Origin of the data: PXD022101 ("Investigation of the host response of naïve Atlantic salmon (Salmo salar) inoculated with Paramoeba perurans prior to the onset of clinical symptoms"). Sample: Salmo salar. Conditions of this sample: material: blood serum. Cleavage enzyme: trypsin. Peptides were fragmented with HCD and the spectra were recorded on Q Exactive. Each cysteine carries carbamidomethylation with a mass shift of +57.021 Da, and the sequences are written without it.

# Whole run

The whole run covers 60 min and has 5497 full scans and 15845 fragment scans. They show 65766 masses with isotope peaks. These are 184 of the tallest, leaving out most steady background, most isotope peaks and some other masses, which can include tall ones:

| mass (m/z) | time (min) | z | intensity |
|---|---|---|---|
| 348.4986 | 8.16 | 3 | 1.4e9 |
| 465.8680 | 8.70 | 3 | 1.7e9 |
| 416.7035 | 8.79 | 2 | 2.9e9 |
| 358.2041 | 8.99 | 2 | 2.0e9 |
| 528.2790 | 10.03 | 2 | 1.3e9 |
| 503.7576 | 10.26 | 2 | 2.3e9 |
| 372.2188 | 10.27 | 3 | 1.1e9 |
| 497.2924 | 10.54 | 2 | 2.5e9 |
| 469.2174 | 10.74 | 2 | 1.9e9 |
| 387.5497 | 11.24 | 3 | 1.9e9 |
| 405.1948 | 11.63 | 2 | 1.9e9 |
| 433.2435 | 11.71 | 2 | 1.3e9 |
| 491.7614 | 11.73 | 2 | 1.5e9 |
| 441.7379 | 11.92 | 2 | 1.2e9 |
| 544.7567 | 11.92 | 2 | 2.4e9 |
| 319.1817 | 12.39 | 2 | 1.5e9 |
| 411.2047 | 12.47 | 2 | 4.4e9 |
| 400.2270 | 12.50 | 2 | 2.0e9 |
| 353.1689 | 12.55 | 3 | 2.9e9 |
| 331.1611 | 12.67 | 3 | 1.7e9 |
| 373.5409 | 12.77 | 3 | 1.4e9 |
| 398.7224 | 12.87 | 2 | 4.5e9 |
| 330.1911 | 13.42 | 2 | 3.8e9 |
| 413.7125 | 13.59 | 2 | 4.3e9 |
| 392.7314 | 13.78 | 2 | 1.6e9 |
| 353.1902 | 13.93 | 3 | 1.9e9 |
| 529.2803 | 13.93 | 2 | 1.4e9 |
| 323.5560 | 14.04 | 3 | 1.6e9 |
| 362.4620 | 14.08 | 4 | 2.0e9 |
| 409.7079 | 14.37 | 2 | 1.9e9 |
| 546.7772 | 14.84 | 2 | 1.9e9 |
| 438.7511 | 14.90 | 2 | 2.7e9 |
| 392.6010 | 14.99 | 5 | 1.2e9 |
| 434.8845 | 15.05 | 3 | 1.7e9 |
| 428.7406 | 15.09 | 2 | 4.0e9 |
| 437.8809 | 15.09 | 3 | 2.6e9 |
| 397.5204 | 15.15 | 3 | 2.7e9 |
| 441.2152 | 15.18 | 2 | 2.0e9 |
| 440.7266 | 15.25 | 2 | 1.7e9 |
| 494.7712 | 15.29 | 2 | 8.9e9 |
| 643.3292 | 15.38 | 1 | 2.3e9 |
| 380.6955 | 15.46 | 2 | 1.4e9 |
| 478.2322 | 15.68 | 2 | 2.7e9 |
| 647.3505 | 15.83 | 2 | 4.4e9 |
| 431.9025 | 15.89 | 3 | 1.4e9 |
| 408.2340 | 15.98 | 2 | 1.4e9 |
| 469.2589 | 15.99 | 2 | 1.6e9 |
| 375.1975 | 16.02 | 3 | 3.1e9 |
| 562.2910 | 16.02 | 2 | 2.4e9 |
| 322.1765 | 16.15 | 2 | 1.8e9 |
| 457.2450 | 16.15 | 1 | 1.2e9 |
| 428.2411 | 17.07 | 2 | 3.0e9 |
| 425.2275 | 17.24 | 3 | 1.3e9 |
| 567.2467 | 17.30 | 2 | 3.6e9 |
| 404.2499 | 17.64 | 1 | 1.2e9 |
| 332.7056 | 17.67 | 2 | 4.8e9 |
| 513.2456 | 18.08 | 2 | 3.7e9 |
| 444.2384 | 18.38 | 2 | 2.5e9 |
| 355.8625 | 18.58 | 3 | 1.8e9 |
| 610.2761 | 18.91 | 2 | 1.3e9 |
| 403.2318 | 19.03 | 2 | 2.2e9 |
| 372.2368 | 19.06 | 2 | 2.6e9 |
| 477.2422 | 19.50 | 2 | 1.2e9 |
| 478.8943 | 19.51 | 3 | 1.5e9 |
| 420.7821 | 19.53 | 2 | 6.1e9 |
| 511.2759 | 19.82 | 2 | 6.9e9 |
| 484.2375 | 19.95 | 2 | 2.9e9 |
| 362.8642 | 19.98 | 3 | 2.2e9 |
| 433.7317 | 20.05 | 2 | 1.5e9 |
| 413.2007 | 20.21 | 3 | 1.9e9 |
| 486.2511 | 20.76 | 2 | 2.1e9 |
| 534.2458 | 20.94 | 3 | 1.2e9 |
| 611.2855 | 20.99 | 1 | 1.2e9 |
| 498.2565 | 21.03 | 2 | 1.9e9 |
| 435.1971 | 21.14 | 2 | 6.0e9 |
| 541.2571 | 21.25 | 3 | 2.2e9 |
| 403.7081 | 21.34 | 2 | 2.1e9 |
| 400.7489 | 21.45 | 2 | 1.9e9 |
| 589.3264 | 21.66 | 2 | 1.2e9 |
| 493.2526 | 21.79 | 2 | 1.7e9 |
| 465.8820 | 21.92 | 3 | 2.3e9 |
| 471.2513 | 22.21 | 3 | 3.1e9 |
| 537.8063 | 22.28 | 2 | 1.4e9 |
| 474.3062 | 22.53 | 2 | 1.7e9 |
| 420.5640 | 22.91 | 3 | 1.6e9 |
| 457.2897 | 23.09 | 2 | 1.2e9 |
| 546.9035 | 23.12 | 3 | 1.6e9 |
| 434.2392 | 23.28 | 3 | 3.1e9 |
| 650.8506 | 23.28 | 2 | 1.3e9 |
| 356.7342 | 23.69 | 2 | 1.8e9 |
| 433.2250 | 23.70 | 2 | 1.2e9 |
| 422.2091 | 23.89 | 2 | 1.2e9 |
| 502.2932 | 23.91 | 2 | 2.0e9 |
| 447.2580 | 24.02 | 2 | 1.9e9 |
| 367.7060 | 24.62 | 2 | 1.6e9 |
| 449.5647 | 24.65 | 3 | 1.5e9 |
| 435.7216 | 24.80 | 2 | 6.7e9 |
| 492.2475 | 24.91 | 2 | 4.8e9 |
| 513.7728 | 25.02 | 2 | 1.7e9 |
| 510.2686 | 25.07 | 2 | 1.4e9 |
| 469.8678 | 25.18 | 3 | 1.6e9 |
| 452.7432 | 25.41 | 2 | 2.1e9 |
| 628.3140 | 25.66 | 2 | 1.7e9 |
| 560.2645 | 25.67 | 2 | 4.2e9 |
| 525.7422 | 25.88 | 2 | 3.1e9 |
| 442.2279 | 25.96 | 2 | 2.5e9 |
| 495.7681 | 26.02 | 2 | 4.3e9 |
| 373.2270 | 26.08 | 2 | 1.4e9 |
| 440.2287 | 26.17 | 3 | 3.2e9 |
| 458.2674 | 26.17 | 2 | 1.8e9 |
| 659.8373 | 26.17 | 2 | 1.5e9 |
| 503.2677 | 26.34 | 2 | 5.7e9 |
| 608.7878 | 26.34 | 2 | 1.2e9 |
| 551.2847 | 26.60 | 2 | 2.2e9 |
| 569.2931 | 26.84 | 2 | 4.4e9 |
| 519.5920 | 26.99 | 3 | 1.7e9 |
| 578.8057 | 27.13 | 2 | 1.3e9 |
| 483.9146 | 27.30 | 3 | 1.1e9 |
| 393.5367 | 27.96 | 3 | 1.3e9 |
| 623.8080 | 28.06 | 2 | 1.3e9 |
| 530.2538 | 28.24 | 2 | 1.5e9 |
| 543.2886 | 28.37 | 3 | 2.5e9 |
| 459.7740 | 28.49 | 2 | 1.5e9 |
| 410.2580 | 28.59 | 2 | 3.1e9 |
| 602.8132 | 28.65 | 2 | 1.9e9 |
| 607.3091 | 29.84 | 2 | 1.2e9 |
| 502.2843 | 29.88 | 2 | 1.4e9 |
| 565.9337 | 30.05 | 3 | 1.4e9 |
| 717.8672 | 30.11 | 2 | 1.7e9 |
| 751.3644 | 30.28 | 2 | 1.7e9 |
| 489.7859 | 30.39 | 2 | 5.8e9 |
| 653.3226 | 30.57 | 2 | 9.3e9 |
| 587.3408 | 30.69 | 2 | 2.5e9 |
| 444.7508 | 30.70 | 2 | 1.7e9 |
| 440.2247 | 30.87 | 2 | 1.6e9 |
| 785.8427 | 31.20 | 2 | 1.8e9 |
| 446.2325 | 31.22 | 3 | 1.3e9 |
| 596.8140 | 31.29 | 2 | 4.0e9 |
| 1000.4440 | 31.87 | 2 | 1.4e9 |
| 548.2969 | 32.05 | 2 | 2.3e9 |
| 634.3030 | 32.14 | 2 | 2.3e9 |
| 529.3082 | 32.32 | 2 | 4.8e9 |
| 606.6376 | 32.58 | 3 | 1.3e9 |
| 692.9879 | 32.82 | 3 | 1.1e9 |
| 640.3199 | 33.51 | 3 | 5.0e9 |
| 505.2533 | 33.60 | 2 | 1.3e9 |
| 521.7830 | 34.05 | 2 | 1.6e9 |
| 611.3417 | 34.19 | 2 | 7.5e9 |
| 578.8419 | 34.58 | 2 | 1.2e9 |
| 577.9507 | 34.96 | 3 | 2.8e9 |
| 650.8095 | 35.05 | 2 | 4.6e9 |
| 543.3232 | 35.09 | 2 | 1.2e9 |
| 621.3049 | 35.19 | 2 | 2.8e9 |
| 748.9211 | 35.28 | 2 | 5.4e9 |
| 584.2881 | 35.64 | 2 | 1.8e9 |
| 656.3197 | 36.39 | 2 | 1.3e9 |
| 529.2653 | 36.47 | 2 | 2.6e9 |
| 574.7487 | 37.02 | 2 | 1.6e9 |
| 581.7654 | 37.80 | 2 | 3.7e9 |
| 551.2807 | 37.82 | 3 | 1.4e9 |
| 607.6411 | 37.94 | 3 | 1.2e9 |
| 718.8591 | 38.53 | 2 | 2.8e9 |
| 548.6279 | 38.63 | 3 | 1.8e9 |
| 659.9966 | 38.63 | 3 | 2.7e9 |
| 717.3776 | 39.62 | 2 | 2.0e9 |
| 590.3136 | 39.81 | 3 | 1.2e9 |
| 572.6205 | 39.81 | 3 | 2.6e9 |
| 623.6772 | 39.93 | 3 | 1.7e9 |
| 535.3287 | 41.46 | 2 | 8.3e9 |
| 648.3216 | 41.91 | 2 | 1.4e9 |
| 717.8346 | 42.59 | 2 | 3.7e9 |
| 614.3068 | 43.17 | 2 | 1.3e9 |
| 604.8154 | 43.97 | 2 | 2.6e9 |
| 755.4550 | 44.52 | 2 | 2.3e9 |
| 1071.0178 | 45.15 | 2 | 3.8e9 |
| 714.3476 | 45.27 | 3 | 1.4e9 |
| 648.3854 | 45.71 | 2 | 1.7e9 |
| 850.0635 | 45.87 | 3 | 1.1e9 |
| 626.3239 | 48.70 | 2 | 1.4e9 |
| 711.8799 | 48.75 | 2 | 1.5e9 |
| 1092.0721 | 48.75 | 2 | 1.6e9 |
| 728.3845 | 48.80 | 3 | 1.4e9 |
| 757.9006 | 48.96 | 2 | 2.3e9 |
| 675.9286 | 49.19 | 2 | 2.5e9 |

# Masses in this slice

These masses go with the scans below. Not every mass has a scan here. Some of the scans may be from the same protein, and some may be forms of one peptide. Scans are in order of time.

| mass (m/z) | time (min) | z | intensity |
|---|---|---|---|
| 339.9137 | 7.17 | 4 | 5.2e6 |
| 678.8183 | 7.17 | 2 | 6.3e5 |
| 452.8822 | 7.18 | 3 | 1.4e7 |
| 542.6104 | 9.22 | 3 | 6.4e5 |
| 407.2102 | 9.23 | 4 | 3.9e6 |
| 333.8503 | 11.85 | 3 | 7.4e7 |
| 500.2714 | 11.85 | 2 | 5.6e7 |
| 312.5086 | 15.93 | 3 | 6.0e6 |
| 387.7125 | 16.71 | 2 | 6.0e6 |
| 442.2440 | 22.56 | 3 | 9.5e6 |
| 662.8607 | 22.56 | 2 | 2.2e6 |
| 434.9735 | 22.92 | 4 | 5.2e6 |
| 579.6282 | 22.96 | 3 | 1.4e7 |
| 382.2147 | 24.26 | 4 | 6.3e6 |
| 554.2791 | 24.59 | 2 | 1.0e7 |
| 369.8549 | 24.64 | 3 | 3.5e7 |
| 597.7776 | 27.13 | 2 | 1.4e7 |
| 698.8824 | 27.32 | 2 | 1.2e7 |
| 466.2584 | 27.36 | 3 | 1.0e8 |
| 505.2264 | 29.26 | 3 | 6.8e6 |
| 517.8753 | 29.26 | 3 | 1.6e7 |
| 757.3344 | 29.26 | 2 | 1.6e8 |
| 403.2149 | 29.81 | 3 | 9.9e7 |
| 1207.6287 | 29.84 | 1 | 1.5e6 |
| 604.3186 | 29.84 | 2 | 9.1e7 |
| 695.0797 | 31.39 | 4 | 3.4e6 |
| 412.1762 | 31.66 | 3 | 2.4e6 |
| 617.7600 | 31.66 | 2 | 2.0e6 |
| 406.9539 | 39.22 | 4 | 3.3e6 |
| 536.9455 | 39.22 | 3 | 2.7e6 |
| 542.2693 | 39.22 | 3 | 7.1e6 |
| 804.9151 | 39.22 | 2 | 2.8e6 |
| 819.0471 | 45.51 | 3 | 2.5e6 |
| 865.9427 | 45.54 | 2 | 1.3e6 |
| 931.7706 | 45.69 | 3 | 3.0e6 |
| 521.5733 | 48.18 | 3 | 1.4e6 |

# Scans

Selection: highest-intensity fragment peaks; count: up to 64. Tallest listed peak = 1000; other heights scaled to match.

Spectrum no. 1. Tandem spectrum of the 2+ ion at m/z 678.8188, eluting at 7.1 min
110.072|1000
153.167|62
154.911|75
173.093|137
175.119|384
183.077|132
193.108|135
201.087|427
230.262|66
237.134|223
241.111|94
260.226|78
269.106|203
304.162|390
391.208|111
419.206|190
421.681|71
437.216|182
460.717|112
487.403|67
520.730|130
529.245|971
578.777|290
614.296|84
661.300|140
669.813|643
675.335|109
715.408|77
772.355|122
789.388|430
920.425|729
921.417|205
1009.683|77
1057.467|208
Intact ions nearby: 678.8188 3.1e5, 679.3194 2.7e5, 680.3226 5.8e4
Labelled peaks: y1 = 175.119 | y2 = 304.162 | y5 = 675.335 | y6 = 789.388 | y7 = 920.425 | y7^2 = 460.717 | y8 = 1057.467 | y8^2 = 529.245 | y9^2 = 578.777 | y10^2 = 614.296 | b2 = 201.087 | b4 = 437.216 | y6-NH3 = 772.355 | y8-NH3^2 = 520.730 | b2-H2O = 183.077 | b4-H2O = 419.206 | a2 = 173.093 | prec-H2O^2 = 669.813 | int VH = 237.134 | int HM-CO = 241.111 | int HM = 269.106 | immonium H = 110.072
Proposed sequence: EAVHMNNKEER (prob. 99%)

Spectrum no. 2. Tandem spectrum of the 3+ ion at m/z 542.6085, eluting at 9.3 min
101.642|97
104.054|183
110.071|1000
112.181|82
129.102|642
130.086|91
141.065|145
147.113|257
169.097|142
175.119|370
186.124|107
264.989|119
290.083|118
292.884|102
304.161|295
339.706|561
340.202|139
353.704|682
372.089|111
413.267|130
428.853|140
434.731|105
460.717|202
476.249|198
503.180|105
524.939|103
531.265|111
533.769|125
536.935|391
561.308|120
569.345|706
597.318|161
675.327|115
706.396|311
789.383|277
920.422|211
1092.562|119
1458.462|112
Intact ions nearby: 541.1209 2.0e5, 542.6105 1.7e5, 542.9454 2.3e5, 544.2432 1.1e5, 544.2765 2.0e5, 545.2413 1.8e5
Compared with scan 1, the neutral mass is about 269.18 Da heavier. The peaks in common include that scan's y1, y2, y6, y7 and y7^2. Moved by the same mass: that scan's b4 to 706.396 (b6 here).
Labelled peaks: y1 = 175.119 | y2 = 304.161 | y4 = 561.308 | y6 = 789.383 | y7 = 920.422 | y7^2 = 460.717 | b5 = 569.345 | b6 = 706.396 | b6^2 = 353.704 | b8^2 = 476.249 | b10^2 = 597.318 | prec-NH3^3 = 536.935 | immonium M = 104.054 | immonium H = 110.071
Proposed sequence: IREAVHMNNKEER (prob. 99%)

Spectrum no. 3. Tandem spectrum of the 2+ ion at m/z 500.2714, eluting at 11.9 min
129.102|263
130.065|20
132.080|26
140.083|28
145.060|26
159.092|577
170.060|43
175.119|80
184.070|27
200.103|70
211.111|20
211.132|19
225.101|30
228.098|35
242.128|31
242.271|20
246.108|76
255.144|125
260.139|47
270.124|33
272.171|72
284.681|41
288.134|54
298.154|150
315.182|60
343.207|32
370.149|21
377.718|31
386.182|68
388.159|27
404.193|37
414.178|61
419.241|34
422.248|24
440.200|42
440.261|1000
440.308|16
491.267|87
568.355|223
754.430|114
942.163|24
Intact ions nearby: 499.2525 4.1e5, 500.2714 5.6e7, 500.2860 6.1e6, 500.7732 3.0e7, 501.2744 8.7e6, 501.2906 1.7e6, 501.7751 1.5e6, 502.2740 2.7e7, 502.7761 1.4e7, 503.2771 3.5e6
Labelled peaks: y1 = 175.119 | y2 = 272.171 | y3 = 343.207 | y4 = 440.261 | y5 = 568.355 | y5^2 = 284.681 | y6 = 754.430 | y6^2 = 377.718 | b2 = 145.060 | b3 = 246.108 | y2-NH3 = 255.144 | y4-H2O = 422.248 | y7-H2O^2 = 419.241 | b3-H2O = 228.098 | b4-H2O = 414.178 | prec-H2O^2 = 491.267 | int TW-CO = 260.139 | int TW-H2O = 270.124 | int TW = 288.134 | int WK = 315.182 | immonium W = 159.092
Proposed sequence: SGTWKPAPR (prob. 99%)

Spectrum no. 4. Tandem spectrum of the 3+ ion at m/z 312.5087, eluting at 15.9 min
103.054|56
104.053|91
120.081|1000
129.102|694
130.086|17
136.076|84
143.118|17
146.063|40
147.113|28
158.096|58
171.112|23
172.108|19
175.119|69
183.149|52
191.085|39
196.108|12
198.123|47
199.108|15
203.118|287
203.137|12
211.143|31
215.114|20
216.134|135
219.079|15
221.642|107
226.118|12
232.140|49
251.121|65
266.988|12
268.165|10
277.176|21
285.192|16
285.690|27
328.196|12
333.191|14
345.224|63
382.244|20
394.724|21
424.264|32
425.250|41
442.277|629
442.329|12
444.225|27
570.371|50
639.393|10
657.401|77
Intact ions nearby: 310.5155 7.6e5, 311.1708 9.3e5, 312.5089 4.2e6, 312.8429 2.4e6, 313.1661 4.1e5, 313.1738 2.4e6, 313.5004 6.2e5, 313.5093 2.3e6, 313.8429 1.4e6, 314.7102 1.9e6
Labelled peaks: y1 = 175.119 | y2 = 232.140 | y3 = 345.224 | y4 = 442.277 | y4^2 = 221.642 | y5 = 570.371 | y5^2 = 285.690 | y6 = 657.401 | y7^2 = 394.724 | y2-NH3 = 215.114 | y3-NH3 = 328.196 | y4-H2O = 424.264 | y4-NH3 = 425.250 | y5-NH3^2 = 277.176 | y6-H2O = 639.393 | a2 = 251.121 | int LG-CO = 143.118 | int LG = 171.112 | int PL-CO = 183.149 | int MS-CO = 191.085 | int SK-H2O = 198.123 | int PL = 211.143 | int SK = 216.134 | int MS = 219.079 | int PLG = 268.165 | int MSKP = 444.225 | immonium M = 104.053 | immonium F = 120.081
Proposed sequence: FMSKPLGR (prob. 99%)

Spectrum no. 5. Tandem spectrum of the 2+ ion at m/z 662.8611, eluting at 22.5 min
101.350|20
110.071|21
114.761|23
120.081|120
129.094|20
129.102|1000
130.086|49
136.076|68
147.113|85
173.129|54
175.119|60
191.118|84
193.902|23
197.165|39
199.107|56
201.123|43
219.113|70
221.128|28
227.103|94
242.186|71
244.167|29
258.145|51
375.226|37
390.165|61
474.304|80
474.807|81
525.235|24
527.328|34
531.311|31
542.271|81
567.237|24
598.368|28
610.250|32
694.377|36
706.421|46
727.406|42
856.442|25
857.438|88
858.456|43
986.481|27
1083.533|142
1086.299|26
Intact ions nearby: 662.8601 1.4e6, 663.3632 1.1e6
Labelled peaks: y1 = 147.113 | y3 = 375.226 | y5 = 531.311 | y6 = 694.377 | y7 = 857.438 | y8 = 986.481 | y9 = 1083.533 | y9^2 = 542.271 | b2 = 242.186 | y1-H2O = 129.102 | y1-NH3 = 130.086 | y2-H2O = 258.145 | int PEY = 390.165 | int PEYYG = 610.250 | immonium Y = 136.076
Proposed sequence: LKPEYYGVVEK (prob. 99%)

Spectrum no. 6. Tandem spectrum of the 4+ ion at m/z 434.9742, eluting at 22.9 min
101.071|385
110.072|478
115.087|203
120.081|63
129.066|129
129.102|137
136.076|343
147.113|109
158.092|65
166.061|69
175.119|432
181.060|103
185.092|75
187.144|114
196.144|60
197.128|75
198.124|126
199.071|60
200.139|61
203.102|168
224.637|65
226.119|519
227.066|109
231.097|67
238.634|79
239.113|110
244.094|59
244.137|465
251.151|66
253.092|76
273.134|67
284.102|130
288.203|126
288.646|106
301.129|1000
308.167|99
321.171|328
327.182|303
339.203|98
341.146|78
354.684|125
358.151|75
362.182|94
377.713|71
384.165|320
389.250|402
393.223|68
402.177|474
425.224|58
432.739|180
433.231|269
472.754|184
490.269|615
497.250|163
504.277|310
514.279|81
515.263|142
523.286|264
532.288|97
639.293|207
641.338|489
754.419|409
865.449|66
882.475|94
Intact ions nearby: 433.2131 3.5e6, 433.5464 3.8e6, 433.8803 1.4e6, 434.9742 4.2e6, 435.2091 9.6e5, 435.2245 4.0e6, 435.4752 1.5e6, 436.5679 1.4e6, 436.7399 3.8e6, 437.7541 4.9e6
Labelled peaks: y1 = 175.119 | y2 = 288.203 | y3 = 389.250 | y4 = 504.277 | y5 = 641.338 | y5^2 = 321.171 | y6 = 754.419 | y6^2 = 377.713 | y7 = 882.475 | y8^2 = 490.269 | y8^3 = 327.182 | b2 = 301.129 | b3 = 402.177 | b4 = 515.263 | y1-NH3 = 158.092 | y7-NH3 = 865.449 | y7-H2O^2 = 432.739 | y7-NH3^2 = 433.231 | b3-H2O = 384.165 | b4-H2O = 497.250 | a2 = 273.134 | int PQ-CO = 198.124 | int PQ = 226.119 | int HT = 239.113 | int QD = 244.094 | int LH = 251.151 | int HD = 253.092 | int PQL = 339.203 | int QDP = 341.146 | immonium Q = 101.071 | immonium H = 110.072 | immonium Y = 136.076
Proposed sequence: YHTLQDPQLHDTLR (prob. 99%)

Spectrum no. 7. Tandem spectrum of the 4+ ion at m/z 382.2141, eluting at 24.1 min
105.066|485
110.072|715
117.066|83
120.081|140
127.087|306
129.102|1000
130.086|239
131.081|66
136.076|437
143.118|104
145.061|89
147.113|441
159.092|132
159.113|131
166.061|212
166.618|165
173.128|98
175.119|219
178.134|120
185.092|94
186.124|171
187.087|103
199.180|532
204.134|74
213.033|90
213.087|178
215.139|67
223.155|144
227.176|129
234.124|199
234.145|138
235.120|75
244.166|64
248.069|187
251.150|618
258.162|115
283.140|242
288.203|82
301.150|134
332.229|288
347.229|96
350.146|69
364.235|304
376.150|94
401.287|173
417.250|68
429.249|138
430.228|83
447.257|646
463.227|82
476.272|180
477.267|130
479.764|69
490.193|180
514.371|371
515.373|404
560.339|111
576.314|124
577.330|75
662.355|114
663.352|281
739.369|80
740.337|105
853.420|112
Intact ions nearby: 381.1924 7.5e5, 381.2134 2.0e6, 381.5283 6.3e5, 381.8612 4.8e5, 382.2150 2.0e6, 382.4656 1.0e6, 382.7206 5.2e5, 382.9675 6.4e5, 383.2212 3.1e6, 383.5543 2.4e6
Labelled peaks: y1 = 147.113 | y3 = 332.229 | y3^2 = 166.618 | y4 = 447.257 | y5 = 560.339 | b2 = 227.176 | y1-H2O = 129.102 | y1-NH3 = 130.086 | y4-H2O = 429.249 | y4-NH3 = 430.228 | a2 = 199.180 | int N(+0.98)GK = 301.150 | int HPD = 350.146 | int ILH = 364.235 | int PDY = 376.150 | int LHPD = 463.227 | int PDYN = 490.193 | immonium H = 110.072 | immonium Y = 136.076
Proposed sequence: IILHPDYNIN(+0.98)GKK (prob. 85%)

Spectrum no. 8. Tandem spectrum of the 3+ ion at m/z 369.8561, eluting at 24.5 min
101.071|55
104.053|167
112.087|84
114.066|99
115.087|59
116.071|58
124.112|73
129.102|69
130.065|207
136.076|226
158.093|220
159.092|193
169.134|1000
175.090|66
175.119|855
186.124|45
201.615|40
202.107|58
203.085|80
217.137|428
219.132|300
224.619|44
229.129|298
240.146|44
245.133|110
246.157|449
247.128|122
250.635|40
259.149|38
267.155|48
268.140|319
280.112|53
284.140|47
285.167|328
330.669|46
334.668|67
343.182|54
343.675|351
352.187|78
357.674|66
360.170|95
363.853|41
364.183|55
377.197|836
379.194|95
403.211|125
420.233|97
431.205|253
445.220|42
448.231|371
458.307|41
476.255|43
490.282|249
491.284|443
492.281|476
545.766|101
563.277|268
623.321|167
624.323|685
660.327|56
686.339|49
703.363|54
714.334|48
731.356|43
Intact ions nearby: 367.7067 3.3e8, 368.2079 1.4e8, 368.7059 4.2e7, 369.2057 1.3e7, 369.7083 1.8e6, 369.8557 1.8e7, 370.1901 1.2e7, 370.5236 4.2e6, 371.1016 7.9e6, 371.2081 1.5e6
Labelled peaks: y1 = 175.119 | y2 = 246.157 | y3 = 377.197 | y4 = 563.277 | y5 = 660.327 | y5^2 = 330.669 | b2 = 285.167 | b3 = 448.231 | b3^2 = 224.619 | b5 = 731.356 | y1-NH3 = 158.093 | y2-NH3 = 229.129 | y3-NH3 = 360.170 | b2-H2O = 267.155 | b2-NH3 = 268.140 | b3-NH3 = 431.205 | b5-NH3 = 714.334 | b5-NH3^2 = 357.674 | a1 = 101.071 | a3 = 420.233 | a5 = 703.363 | prec-H2O^3 = 363.853 | prec-NH3^3 = 364.183 | int MA-CO = 175.090 | int MA = 203.085 | int PW = 284.140 | immonium M = 104.053 | immonium R-NH3 = 112.087 | immonium Y = 136.076 | immonium W = 159.092
Proposed sequence: QRYPWMAR (prob. 99%)

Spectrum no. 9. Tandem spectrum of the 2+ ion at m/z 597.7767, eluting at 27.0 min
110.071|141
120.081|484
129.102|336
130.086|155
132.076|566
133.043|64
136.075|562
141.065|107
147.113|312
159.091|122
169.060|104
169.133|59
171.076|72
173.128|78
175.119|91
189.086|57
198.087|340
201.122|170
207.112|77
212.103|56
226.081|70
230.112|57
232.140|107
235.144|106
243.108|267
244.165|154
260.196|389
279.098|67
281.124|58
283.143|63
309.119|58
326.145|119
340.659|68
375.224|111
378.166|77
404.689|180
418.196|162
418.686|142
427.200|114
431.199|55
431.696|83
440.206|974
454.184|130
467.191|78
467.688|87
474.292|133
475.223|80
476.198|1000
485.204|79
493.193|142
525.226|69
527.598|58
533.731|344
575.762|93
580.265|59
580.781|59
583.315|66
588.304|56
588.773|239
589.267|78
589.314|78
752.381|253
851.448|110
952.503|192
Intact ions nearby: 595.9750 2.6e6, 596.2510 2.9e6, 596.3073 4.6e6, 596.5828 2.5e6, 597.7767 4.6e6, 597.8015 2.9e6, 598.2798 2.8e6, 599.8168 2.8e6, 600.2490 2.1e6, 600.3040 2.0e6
Labelled peaks: nothing assigned
Proposed sequence: none found

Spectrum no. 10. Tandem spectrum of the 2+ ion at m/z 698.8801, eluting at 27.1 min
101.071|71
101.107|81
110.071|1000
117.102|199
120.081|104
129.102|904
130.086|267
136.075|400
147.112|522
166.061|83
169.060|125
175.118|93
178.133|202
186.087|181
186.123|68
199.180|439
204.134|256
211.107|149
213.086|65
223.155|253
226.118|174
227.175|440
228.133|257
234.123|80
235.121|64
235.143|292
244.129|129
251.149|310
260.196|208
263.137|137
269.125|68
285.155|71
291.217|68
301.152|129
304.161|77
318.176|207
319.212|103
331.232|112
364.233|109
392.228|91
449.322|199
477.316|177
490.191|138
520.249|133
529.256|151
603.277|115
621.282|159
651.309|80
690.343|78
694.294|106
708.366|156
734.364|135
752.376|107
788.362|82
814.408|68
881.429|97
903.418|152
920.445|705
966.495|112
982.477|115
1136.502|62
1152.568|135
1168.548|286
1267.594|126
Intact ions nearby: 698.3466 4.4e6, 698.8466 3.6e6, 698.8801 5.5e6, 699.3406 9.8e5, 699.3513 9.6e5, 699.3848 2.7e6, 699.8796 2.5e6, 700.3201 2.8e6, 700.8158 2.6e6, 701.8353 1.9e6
Relative to scan 7, this peptide measures about 129.08 Da lighter. The peaks in common include scan 7's b2 and y1. Shifted by that mass: scan 7's y4 to 318.176 (y3 here).
Labelled peaks: y1 = 147.112 | y2 = 204.134 | y3 = 318.176 | y6 = 708.366 | y8 = 920.445 | y9^2 = 529.256 | b2 = 227.175 | b4 = 477.316 | b8 = 966.495 | y1-H2O = 129.102 | y1-NH3 = 130.086 | y2-H2O = 186.123 | y3-NH3 = 301.152 | y8-NH3 = 903.418 | y9-H2O^2 = 520.249 | y10-H2O = 1152.568 | a2 = 199.180 | a4 = 449.322 | int PD = 213.086 | int LH-CO = 223.155 | int NI = 228.133 | int LH = 251.149 | int ING = 285.155 | int ILH = 364.233 | int PDYN = 490.191 | int PDYNI = 603.277 | immonium K = 101.107 | immonium H = 110.071 | immonium Y = 136.075
Proposed sequence: IILHPDYNINGK (prob. 99%)

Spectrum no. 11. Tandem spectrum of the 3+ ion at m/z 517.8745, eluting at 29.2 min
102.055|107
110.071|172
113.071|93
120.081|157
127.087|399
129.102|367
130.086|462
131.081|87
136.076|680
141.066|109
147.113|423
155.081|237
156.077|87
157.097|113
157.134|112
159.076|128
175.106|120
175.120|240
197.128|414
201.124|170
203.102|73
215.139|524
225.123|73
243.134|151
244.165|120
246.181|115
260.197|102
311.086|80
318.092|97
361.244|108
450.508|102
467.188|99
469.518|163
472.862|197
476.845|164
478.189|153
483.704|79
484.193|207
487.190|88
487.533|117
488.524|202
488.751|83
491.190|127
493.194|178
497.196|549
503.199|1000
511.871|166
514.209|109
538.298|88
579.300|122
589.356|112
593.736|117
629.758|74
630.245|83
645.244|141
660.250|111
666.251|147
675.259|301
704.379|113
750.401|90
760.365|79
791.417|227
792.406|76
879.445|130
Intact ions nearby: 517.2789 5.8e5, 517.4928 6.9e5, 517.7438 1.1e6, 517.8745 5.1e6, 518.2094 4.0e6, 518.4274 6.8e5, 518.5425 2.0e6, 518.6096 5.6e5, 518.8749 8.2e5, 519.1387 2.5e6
Labelled peaks: y1 = 175.120 | y4 = 538.298 | y10^2 = 675.259 | y10^3 = 450.508 | y11^3 = 484.193 | b2 = 203.102 | y10-H2O^2 = 666.251 | a2 = 175.106 | prec-H2O^3 = 511.871 | immonium Y = 136.076
Proposed sequence: TTYECYSAYSLR with a calcium ion in place of two protons (+37.947 Da); the site is not settled (prob. 25%)

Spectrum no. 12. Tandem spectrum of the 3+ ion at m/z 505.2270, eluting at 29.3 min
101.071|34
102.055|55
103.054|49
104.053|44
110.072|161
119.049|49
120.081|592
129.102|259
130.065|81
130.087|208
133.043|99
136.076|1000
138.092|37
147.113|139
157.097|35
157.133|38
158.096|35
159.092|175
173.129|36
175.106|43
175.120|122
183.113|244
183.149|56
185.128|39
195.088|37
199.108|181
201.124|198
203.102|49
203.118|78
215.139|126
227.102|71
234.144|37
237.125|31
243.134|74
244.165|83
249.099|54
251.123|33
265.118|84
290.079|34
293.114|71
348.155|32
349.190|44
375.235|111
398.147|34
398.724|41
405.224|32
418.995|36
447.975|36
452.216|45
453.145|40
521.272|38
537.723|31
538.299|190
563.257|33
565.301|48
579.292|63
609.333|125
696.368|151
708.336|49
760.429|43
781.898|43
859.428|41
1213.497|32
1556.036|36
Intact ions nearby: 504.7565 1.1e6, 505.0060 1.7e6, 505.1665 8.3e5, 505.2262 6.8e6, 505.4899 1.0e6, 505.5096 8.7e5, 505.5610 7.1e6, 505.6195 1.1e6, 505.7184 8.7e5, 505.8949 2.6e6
Labelled peaks: y1 = 175.120 | y3 = 375.235 | y4 = 538.299 | y5 = 609.333 | y6 = 696.368 | y7 = 859.428 | b2 = 203.102 | y4-NH3 = 521.272 | b3-H2O = 348.155 | a2 = 175.106 | int YEC = 453.145 | immonium E = 102.055 | immonium C(cam) = 133.043 | immonium Y = 136.076
Proposed sequence: TTYECYSAYSLR (prob. 99%)

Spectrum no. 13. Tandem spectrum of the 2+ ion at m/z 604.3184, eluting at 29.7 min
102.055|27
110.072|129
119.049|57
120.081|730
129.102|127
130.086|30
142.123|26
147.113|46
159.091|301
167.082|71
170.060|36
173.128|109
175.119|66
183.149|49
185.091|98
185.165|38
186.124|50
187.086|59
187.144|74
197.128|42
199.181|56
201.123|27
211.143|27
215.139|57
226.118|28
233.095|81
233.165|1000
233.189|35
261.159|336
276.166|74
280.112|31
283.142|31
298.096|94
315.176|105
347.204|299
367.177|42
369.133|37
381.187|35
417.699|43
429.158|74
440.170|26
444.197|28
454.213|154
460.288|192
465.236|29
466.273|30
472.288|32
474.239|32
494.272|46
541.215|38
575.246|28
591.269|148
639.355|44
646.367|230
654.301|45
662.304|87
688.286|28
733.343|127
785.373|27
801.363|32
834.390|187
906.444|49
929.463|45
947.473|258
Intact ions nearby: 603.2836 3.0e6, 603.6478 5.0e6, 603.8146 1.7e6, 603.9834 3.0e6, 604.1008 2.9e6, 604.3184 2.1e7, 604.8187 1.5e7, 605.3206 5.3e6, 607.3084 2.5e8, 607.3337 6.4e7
Labelled peaks: y1 = 147.113 | y3 = 454.213 | y4 = 591.269 | y5 = 662.304 | y6 = 733.343 | y6^2 = 367.177 | y7 = 834.390 | y7^2 = 417.699 | y8 = 947.473 | y8^2 = 474.239 | b2 = 261.159 | y1-H2O = 129.102 | y1-NH3 = 130.086 | y8-H2O = 929.463 | y8-H2O^2 = 465.236 | a2 = 233.165 | int LT-CO = 187.144 | int LT-H2O = 197.128 | int LT = 215.139 | int HC = 298.096 | int AHC = 369.133 | int TAAH = 381.187 | int AAHC = 440.170 | immonium H = 110.072 | immonium F = 120.081
Proposed sequence: FILTAAHCFK (prob. 99%)

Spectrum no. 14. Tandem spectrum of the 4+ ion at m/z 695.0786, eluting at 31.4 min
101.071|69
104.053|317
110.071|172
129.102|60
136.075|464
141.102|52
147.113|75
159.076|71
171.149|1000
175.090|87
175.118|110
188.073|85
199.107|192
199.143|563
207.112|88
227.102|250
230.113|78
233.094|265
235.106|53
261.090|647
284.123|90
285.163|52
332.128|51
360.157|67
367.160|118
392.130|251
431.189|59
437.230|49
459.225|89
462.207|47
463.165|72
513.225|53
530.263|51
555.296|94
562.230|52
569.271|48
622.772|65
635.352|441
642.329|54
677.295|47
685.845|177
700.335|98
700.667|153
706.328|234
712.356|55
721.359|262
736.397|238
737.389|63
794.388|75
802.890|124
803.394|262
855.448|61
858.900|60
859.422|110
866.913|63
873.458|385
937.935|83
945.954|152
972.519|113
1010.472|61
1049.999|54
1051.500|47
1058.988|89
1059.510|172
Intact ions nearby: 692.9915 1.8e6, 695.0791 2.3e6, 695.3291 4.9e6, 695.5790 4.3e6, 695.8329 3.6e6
Labelled peaks: y1 = 175.118 | y5 = 635.352 | y6 = 736.397 | y7 = 873.458 | y7^2 = 437.230 | y8 = 972.519 | y9^2 = 555.296 | y11^2 = 642.329 | y12^2 = 685.845 | y13^2 = 721.359 | y14^2 = 802.890 | y15^2 = 866.913 | y17^2 = 945.954 | y18^2 = 1010.472 | y19^2 = 1058.988 | y19^3 = 706.328 | b2 = 199.143 | b4 = 459.225 | y7-H2O = 855.448 | y13-H2O^2 = 712.356 | y14-NH3^2 = 794.388 | y19-H2O^2 = 1049.999 | a2 = 171.149 | int GT = 159.076 | int TP = 199.107 | int YA-CO = 207.112 | int PE = 227.102 | int TQ = 230.113 | int ME-CO = 233.094 | int YA = 235.106 | int ME = 261.090 | int PEG = 284.123 | int EMA = 332.128 | int VME = 360.157 | int MEM = 392.130 | int MEMA = 463.165 | int PEGTQ = 513.225 | immonium Q = 101.071 | immonium M = 104.053 | immonium H = 110.071 | immonium Y = 136.075
Proposed sequence: VVMEMAPEGTQYASSSHVHTPLSYR (prob. 99%)

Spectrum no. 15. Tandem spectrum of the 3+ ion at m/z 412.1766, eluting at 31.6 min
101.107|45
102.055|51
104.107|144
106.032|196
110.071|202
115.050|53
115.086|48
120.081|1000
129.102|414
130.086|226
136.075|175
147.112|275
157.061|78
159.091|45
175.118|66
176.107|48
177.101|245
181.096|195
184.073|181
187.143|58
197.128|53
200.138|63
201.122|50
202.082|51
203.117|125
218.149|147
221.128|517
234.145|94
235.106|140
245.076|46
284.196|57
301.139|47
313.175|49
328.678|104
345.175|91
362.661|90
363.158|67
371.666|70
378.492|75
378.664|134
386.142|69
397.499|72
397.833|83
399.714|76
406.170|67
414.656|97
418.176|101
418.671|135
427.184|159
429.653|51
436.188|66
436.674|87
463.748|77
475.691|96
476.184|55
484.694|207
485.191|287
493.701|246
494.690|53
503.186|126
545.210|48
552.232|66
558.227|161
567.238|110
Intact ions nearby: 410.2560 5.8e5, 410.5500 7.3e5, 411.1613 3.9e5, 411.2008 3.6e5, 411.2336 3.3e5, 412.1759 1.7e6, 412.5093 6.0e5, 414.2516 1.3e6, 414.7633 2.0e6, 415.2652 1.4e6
Labelled peaks: y1 = 147.112 | y2 = 234.145 | y6^2 = 371.666 | y7^2 = 436.188 | y8^2 = 493.701 | y9^2 = 567.238 | y9^3 = 378.492 | y1-H2O = 129.102 | y1-NH3 = 130.086 | y3-H2O = 345.175 | y6-H2O^2 = 362.661 | y6-NH3^2 = 363.158 | y7-H2O^2 = 427.184 | y8-H2O^2 = 484.694 | y8-NH3^2 = 485.191 | y9-H2O^2 = 558.227 | a2 = 221.128 | prec-H2O^3 = 406.170 | int DE = 245.076 | immonium K = 101.107 | immonium E = 102.055 | immonium F = 120.081
Proposed sequence: TFDEIIDESK plus a calcium ion in place of two protons (+37.947 Da), site not determined (prob. 90%)

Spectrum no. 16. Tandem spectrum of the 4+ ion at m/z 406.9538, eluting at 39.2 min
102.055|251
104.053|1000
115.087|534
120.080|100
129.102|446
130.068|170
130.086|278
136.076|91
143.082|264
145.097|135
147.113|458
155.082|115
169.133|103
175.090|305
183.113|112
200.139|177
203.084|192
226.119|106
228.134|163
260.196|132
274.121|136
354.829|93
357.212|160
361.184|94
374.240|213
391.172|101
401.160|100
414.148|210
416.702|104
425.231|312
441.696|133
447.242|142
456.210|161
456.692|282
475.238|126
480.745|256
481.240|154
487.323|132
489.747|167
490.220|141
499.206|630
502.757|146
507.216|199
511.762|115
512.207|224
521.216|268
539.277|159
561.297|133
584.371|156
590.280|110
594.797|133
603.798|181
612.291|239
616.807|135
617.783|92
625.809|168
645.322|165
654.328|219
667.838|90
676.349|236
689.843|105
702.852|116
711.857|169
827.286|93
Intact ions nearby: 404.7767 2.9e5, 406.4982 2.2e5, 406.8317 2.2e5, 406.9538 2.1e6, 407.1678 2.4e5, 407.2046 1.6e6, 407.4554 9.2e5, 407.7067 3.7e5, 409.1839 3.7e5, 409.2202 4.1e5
Labelled peaks: y1 = 147.113 | y2 = 260.196 | y3 = 374.240 | y4 = 487.323 | y5 = 584.371 | y9^2 = 511.762 | y10^2 = 561.297 | y11^2 = 625.809 | y12^2 = 676.349 | y13^2 = 711.857 | b2 = 203.084 | b3 = 274.121 | b8 = 827.286 | y1-H2O = 129.102 | y1-NH3 = 130.086 | y3-NH3 = 357.212 | y9-H2O^2 = 502.757 | y11-H2O^2 = 616.807 | y13-H2O^2 = 702.852 | a2 = 175.090 | immonium E = 102.055 | immonium M = 104.053
Proposed sequence: MAATEVEGITPLNLK plus a calcium ion in place of two protons (+37.947 Da), site not determined (prob. 90%)

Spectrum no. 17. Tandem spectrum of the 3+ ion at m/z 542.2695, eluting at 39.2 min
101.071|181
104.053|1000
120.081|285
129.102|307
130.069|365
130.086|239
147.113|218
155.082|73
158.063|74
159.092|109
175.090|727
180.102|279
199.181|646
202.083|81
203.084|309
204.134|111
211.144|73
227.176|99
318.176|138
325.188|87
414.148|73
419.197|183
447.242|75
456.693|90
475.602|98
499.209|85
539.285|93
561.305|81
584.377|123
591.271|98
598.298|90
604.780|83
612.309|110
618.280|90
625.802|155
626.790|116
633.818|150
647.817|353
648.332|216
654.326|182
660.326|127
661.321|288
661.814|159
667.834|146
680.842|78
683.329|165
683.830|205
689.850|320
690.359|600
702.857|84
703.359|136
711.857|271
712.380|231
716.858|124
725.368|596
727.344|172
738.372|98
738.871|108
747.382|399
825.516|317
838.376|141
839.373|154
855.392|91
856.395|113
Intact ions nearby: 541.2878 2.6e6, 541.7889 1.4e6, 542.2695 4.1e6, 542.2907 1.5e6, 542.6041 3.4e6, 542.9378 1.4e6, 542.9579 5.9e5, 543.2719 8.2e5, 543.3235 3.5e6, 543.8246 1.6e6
Labelled peaks: y1 = 147.113 | y5 = 584.377 | y10^2 = 561.305 | y13^2 = 711.857 | y14^2 = 747.382 | b2 = 203.084 | y1-H2O = 129.102 | y1-NH3 = 130.086 | y12-NH3^2 = 667.834 | y13-H2O^2 = 702.857 | y13-NH3^2 = 703.359 | y14-H2O^2 = 738.372 | y14-NH3^2 = 738.871 | a2 = 175.090 | int PLN = 325.188 | immonium M = 104.053
Proposed sequence: MAATEVEGITPLNLK and a calcium ion in place of two protons (+37.947 Da), position not fixed by the fragments (prob. 30%)

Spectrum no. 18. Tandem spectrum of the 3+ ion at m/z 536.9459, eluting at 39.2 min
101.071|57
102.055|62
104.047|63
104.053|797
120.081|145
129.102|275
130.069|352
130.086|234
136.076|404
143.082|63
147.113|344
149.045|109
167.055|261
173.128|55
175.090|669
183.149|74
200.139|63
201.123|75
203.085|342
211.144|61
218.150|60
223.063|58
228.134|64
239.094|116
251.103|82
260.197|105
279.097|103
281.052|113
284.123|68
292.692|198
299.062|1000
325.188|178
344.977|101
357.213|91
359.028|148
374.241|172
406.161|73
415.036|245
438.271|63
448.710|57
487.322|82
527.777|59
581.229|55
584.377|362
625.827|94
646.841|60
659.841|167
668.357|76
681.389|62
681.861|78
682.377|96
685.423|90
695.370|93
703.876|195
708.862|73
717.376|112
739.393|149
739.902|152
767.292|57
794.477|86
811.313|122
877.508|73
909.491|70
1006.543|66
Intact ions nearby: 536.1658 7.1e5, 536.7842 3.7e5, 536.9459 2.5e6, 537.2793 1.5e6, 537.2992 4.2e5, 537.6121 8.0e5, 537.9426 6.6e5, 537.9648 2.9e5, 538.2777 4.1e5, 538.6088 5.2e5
Compared with scan 16, this peptide measures about 15.97 Da lighter. The peaks in common include scan 16's b2, y1, y2, y3, y4 and y5. Moved by the same mass, divided by the ion's charge: that scan's b8 to 811.313, y12^2 to 668.357, y13^2 to 703.876.
Labelled peaks: y1 = 147.113 | y2 = 260.197 | y3 = 374.241 | y4 = 487.322 | y5 = 584.377 | y5^2 = 292.692 | y6 = 685.423 | y9 = 1006.543 | y12^2 = 668.357 | y13^2 = 703.876 | y14^2 = 739.393 | b2 = 203.085 | b8 = 811.313 | y1-H2O = 129.102 | y1-NH3 = 130.086 | y3-NH3 = 357.213 | y12-NH3^2 = 659.841 | y13-NH3^2 = 695.370 | a2 = 175.090 | int AA = 143.082 | int PL-CO = 183.149 | int LN-CO = 200.139 | int PL = 211.144 | int LN = 228.134 | int PLN = 325.188 | int PLNL = 438.271 | immonium E = 102.055 | immonium M = 104.053 | y14^2 isotope = 739.902
Proposed sequence: MAATEVEGITPLNLK and a sodium ion in place of a proton (+21.982 Da), position not fixed by the fragments (prob. 90%)

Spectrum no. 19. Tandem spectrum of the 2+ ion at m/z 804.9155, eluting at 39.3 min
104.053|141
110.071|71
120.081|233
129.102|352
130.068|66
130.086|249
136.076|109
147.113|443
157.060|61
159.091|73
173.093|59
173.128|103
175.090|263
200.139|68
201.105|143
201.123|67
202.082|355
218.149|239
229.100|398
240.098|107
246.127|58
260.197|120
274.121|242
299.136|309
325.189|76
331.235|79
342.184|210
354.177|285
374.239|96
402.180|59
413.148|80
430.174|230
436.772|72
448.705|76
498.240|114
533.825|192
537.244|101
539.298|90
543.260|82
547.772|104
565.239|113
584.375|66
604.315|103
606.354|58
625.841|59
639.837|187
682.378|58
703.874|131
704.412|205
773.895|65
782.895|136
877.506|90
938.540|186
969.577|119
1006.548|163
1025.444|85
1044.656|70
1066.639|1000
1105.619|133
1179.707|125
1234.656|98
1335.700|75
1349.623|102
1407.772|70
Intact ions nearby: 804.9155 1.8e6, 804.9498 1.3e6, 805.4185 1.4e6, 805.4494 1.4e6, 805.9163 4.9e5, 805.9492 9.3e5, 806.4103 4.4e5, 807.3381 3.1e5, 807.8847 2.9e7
The same neutral mass as scan 18, at another charge and at about the same time. Recurring here: that scan's y1, y2, y3, y5, y9 and y13^2.
Labelled peaks: y1 = 147.113 | y2 = 260.197 | y3 = 374.239 | y5 = 584.375 | y9 = 1006.548 | y10 = 1105.619 | y11 = 1234.656 | y12 = 1335.700 | y13^2 = 703.874 | b3 = 274.121 | b10 = 1025.444 | b13 = 1349.623 | y1-H2O = 129.102 | y1-NH3 = 130.086 | a2 = 175.090 | a3 = 246.127 | immonium M = 104.053
Proposed sequence: MAATEVEGITPLNLK, carrying a sodium ion in place of a proton (+21.982 Da) at an undetermined site (prob. 90%)

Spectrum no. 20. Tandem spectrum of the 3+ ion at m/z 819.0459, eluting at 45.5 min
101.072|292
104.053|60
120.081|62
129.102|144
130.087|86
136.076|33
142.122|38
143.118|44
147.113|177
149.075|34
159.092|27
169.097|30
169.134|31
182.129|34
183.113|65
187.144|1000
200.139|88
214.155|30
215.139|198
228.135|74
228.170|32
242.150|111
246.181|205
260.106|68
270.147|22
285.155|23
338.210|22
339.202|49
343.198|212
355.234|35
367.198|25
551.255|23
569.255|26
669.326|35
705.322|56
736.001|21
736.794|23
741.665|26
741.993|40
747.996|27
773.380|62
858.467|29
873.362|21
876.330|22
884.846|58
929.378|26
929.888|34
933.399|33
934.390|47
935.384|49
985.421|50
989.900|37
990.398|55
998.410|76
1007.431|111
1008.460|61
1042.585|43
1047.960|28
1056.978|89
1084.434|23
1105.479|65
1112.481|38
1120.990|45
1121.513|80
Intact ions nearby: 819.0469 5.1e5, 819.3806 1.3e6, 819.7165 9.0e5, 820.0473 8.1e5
Labelled peaks: y1 = 147.113 | y2 = 246.181 | y8 = 773.380 | y9 = 933.399 | y17^2 = 929.378 | y19^2 = 1007.431 | y20^2 = 1056.978 | y21^2 = 1120.990 | b2 = 215.139 | b3 = 343.198 | y1-H2O = 129.102 | y1-NH3 = 130.087 | y2-H2O = 228.170 | y20-H2O^2 = 1047.960 | y21-NH3^2 = 1112.481 | a2 = 187.144 | int QV-CO = 200.139 | int IQ-CO = 214.155 | int QV = 228.135 | int IQ = 242.150 | int QVG = 285.155 | immonium Q = 101.072 | immonium W = 159.092
Proposed sequence: TIQVGVISWGTNDLCPGGNSDVK with a calcium ion in place of two protons (+37.947 Da); the site is not settled (prob. 40%)

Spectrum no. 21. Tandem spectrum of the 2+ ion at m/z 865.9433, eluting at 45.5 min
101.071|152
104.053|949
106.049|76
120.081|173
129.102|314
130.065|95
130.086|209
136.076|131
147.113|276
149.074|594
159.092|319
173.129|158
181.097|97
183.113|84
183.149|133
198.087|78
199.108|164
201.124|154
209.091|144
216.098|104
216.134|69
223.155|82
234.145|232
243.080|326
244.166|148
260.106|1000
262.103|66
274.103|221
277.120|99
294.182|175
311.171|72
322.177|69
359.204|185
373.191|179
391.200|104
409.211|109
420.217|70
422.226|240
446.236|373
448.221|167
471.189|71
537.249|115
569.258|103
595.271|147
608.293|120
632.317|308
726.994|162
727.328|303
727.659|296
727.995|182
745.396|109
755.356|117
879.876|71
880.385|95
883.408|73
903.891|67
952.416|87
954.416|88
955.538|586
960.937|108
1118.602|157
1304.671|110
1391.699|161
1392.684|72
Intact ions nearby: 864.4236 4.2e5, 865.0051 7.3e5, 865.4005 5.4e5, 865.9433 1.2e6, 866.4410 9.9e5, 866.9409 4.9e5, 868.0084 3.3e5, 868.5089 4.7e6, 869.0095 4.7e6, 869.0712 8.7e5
Labelled peaks: y3 = 359.204 | y4 = 446.236 | y5 = 632.317 | y6 = 745.396 | y8 = 955.538 | y9 = 1118.602 | y11 = 1304.671 | y12 = 1391.699 | b2-H2O = 209.091 | b3-H2O = 322.177 | b4-H2O = 409.211 | b6-H2O = 595.271 | a2 = 199.108 | int SGE = 274.103 | immonium Y = 136.076 | immonium W = 159.092
Proposed sequence: EPISGEYPLLWSPSR (prob. 99%)

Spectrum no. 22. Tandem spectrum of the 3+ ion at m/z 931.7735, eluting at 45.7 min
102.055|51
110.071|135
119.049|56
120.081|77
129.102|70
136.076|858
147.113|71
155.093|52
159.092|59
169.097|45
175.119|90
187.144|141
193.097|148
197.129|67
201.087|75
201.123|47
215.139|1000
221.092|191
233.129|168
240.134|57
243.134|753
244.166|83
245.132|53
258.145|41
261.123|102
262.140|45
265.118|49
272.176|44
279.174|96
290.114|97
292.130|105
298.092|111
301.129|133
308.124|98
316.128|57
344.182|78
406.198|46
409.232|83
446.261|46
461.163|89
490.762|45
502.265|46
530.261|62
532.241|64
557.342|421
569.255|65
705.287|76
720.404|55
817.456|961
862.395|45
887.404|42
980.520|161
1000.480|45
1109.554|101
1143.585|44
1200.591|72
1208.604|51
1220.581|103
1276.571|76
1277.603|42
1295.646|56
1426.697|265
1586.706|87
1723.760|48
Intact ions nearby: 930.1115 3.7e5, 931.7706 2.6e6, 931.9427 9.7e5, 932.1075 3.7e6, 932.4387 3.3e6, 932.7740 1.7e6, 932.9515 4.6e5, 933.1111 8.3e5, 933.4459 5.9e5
Labelled peaks: y1 = 175.119 | y5 = 557.342 | y5^2 = 279.174 | y6 = 720.404 | y7 = 817.456 | y7^2 = 409.232 | y8 = 980.520 | y8^2 = 490.762 | y9 = 1143.585 | y10 = 1200.591 | y12 = 1426.697 | y14^2 = 862.395 | y16^2 = 1000.480 | b2 = 243.134 | b3 = 406.198 | b5-H2O = 532.241 | a2 = 215.139 | int PA = 169.097 | int YG-CO = 193.097 | int SI = 201.123 | int YG = 221.092 | int YP-CO = 233.129 | int GSI-H2O = 240.134 | int IM = 245.132 | int GSI = 258.145 | int YP = 261.123 | int YGS-H2O = 290.114 | int YH = 301.129 | int YGS = 308.124 | int YHC = 461.163 | immonium E = 102.055 | immonium H = 110.071 | immonium Y = 136.076
Proposed sequence: LEYGSIMIYHCPEGYYPYPALTR (prob. 99%)

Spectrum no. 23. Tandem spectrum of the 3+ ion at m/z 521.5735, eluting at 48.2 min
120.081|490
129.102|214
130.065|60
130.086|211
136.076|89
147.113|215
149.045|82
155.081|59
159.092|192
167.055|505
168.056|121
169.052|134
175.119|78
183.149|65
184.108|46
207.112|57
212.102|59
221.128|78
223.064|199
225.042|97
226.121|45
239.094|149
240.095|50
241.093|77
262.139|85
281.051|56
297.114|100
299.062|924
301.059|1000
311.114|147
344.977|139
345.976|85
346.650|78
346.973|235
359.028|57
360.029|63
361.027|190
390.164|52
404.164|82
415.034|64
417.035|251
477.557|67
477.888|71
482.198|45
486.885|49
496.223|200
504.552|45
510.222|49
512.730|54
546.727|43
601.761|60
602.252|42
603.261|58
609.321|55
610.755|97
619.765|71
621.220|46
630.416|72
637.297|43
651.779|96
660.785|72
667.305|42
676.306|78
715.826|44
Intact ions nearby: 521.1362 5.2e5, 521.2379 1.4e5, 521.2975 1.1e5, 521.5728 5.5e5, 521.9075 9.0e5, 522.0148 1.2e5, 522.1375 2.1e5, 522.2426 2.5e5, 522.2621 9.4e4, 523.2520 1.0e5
Labelled peaks: y1 = 147.113 | y2 = 262.139 | y5 = 609.321 | y10^2 = 619.765 | y11^2 = 676.306 | b2 = 212.102 | b5 = 621.220 | y1-H2O = 129.102 | y1-NH3 = 130.086 | y10-H2O^2 = 610.755 | y11-H2O^2 = 667.305 | y12-H2O^2 = 715.826 | a2 = 184.108 | immonium F = 120.081
Proposed sequence: NPLEEVSFISFDK + a calcium ion in place of two protons (+37.947 Da) (site open) (prob. 75%)

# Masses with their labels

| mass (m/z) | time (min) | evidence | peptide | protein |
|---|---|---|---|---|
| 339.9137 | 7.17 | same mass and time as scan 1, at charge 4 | EAVHMNNKEER | C3/C5 convertase (A0A1S3L2E5) |
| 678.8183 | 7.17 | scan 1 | EAVHMNNKEER | C3/C5 convertase (A0A1S3L2E5) |
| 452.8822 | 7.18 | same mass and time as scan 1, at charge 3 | EAVHMNNKEER | C3/C5 convertase (A0A1S3L2E5) |
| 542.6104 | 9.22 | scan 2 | IREAVHMNNKEER | C3/C5 convertase (A0A1S3L2E5) |
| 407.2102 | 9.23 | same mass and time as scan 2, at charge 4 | IREAVHMNNKEER | C3/C5 convertase (A0A1S3L2E5) |
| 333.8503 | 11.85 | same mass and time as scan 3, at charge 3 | SGTWKPAPR | C3/C5 convertase (A0A1S3L2E5) |
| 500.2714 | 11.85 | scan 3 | SGTWKPAPR | C3/C5 convertase (A0A1S3L2E5) |
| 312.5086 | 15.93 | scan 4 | FMSKPLGR | Pigment epithelium-derived factor (A0A1S3RKU6) |
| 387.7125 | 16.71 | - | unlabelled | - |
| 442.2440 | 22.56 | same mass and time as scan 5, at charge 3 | LKPEYYGVVEK | Pigment epithelium-derived factor (A0A1S3RKU6) |
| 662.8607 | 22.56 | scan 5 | LKPEYYGVVEK | Pigment epithelium-derived factor (A0A1S3RKU6) |
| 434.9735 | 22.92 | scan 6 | YHTLQDPQLHDTLR | Pigment epithelium-derived factor (A0A1S3RKU6) |
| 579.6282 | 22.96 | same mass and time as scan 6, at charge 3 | YHTLQDPQLHDTLR | Pigment epithelium-derived factor (A0A1S3RKU6) |
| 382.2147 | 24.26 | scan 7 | IILHPDYNIN(+0.98)GKK | C3/C5 convertase (A0A1S3L2E5) |
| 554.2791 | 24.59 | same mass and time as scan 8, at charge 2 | QRYPWMAR | C3/C5 convertase (A0A1S3L2E5) |
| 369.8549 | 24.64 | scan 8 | QRYPWMAR | C3/C5 convertase (A0A1S3L2E5) |
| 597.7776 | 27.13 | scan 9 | unlabelled | - |
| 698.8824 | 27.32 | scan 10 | IILHPDYNINGK | C3/C5 convertase (A0A1S3L2E5) |
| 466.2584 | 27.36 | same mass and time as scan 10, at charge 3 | IILHPDYNINGK | C3/C5 convertase (A0A1S3L2E5) |
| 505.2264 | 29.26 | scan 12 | TTYECYSAYSLR | C3/C5 convertase (A0A1S3L2E5) |
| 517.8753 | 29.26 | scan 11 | TTYECYSAYSLR + a calcium ion in place of two protons (+37.947 Da) (site open) (only a guess) | C3/C5 convertase (A0A1S3L2E5), if the peptide is right |
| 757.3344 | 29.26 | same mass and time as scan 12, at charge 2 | TTYECYSAYSLR | C3/C5 convertase (A0A1S3L2E5) |
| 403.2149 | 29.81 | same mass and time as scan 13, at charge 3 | FILTAAHCFK | C3/C5 convertase (A0A1S3L2E5) |
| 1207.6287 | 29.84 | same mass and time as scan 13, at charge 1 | FILTAAHCFK | C3/C5 convertase (A0A1S3L2E5) |
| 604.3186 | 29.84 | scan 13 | FILTAAHCFK | C3/C5 convertase (A0A1S3L2E5) |
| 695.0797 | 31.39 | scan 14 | VVMEMAPEGTQYASSSHVHTPLSYR | Pigment epithelium-derived factor (A0A1S3RKU6) |
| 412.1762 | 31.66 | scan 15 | TFDEIIDESK + a calcium ion in place of two protons (+37.947 Da) (site open) | C3/C5 convertase (A0A1S3L2E5) |
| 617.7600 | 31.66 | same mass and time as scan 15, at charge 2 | TFDEIIDESK with a calcium ion in place of two protons (+37.947 Da); the site is not settled | C3/C5 convertase (A0A1S3L2E5) |
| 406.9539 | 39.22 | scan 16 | MAATEVEGITPLNLK with a calcium ion in place of two protons (+37.947 Da); the site is not settled | C3/C5 convertase (A0A1S3L2E5) |
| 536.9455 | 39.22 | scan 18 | MAATEVEGITPLNLK with a sodium ion in place of a proton (+21.982 Da) (unlocalised) | C3/C5 convertase (A0A1S3L2E5) |
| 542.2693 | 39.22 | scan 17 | MAATEVEGITPLNLK and a calcium ion in place of two protons (+37.947 Da), position not fixed by the fragments (only a guess) | C3/C5 convertase (A0A1S3L2E5), if the peptide is right |
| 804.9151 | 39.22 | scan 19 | MAATEVEGITPLNLK with a sodium ion in place of a proton (+21.982 Da); the site is not settled | C3/C5 convertase (A0A1S3L2E5) |
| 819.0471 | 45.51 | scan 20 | TIQVGVISWGTNDLCPGGNSDVK with a calcium ion in place of two protons (+37.947 Da) (unlocalised) (only a guess) | C3/C5 convertase (A0A1S3L2E5), if the peptide is right |
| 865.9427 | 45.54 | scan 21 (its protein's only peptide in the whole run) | EPISGEYPLLWSPSR | Uncharacterized protein (A0ABM3E754) (rests on one peptide) |
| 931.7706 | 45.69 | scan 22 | LEYGSIMIYHCPEGYYPYPALTR | C3/C5 convertase (A0A1S3L2E5) |
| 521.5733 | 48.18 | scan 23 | NPLEEVSFISFDK with a calcium ion in place of two protons (+37.947 Da); the site is not settled (uncertain) | C3/C5 convertase (A0A1S3L2E5), if the peptide is right |

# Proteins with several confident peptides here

- Scans 1, 2, 3, 7, 8, 10, 12, 13, 15, 16, 18, 19 and 22: 11 peptides of C3/C5 convertase (LOC106563698, A0A1S3L2E5). These scans cover residues 48-70, 75-83, 119-130, 399-411, 456-465, 486-493, 515-524, 548-560 and 658-672 of its 773 residues. Scans 11, 17, 20 and 23 may belong here too.
- Scans 4, 5, 6 and 14: 4 peptides of Pigment epithelium-derived factor (LOC106603571, A0A1S3RKU6). These scans cover residues 163-176, 203-213, 247-254 and 412-436 of its 467 residues.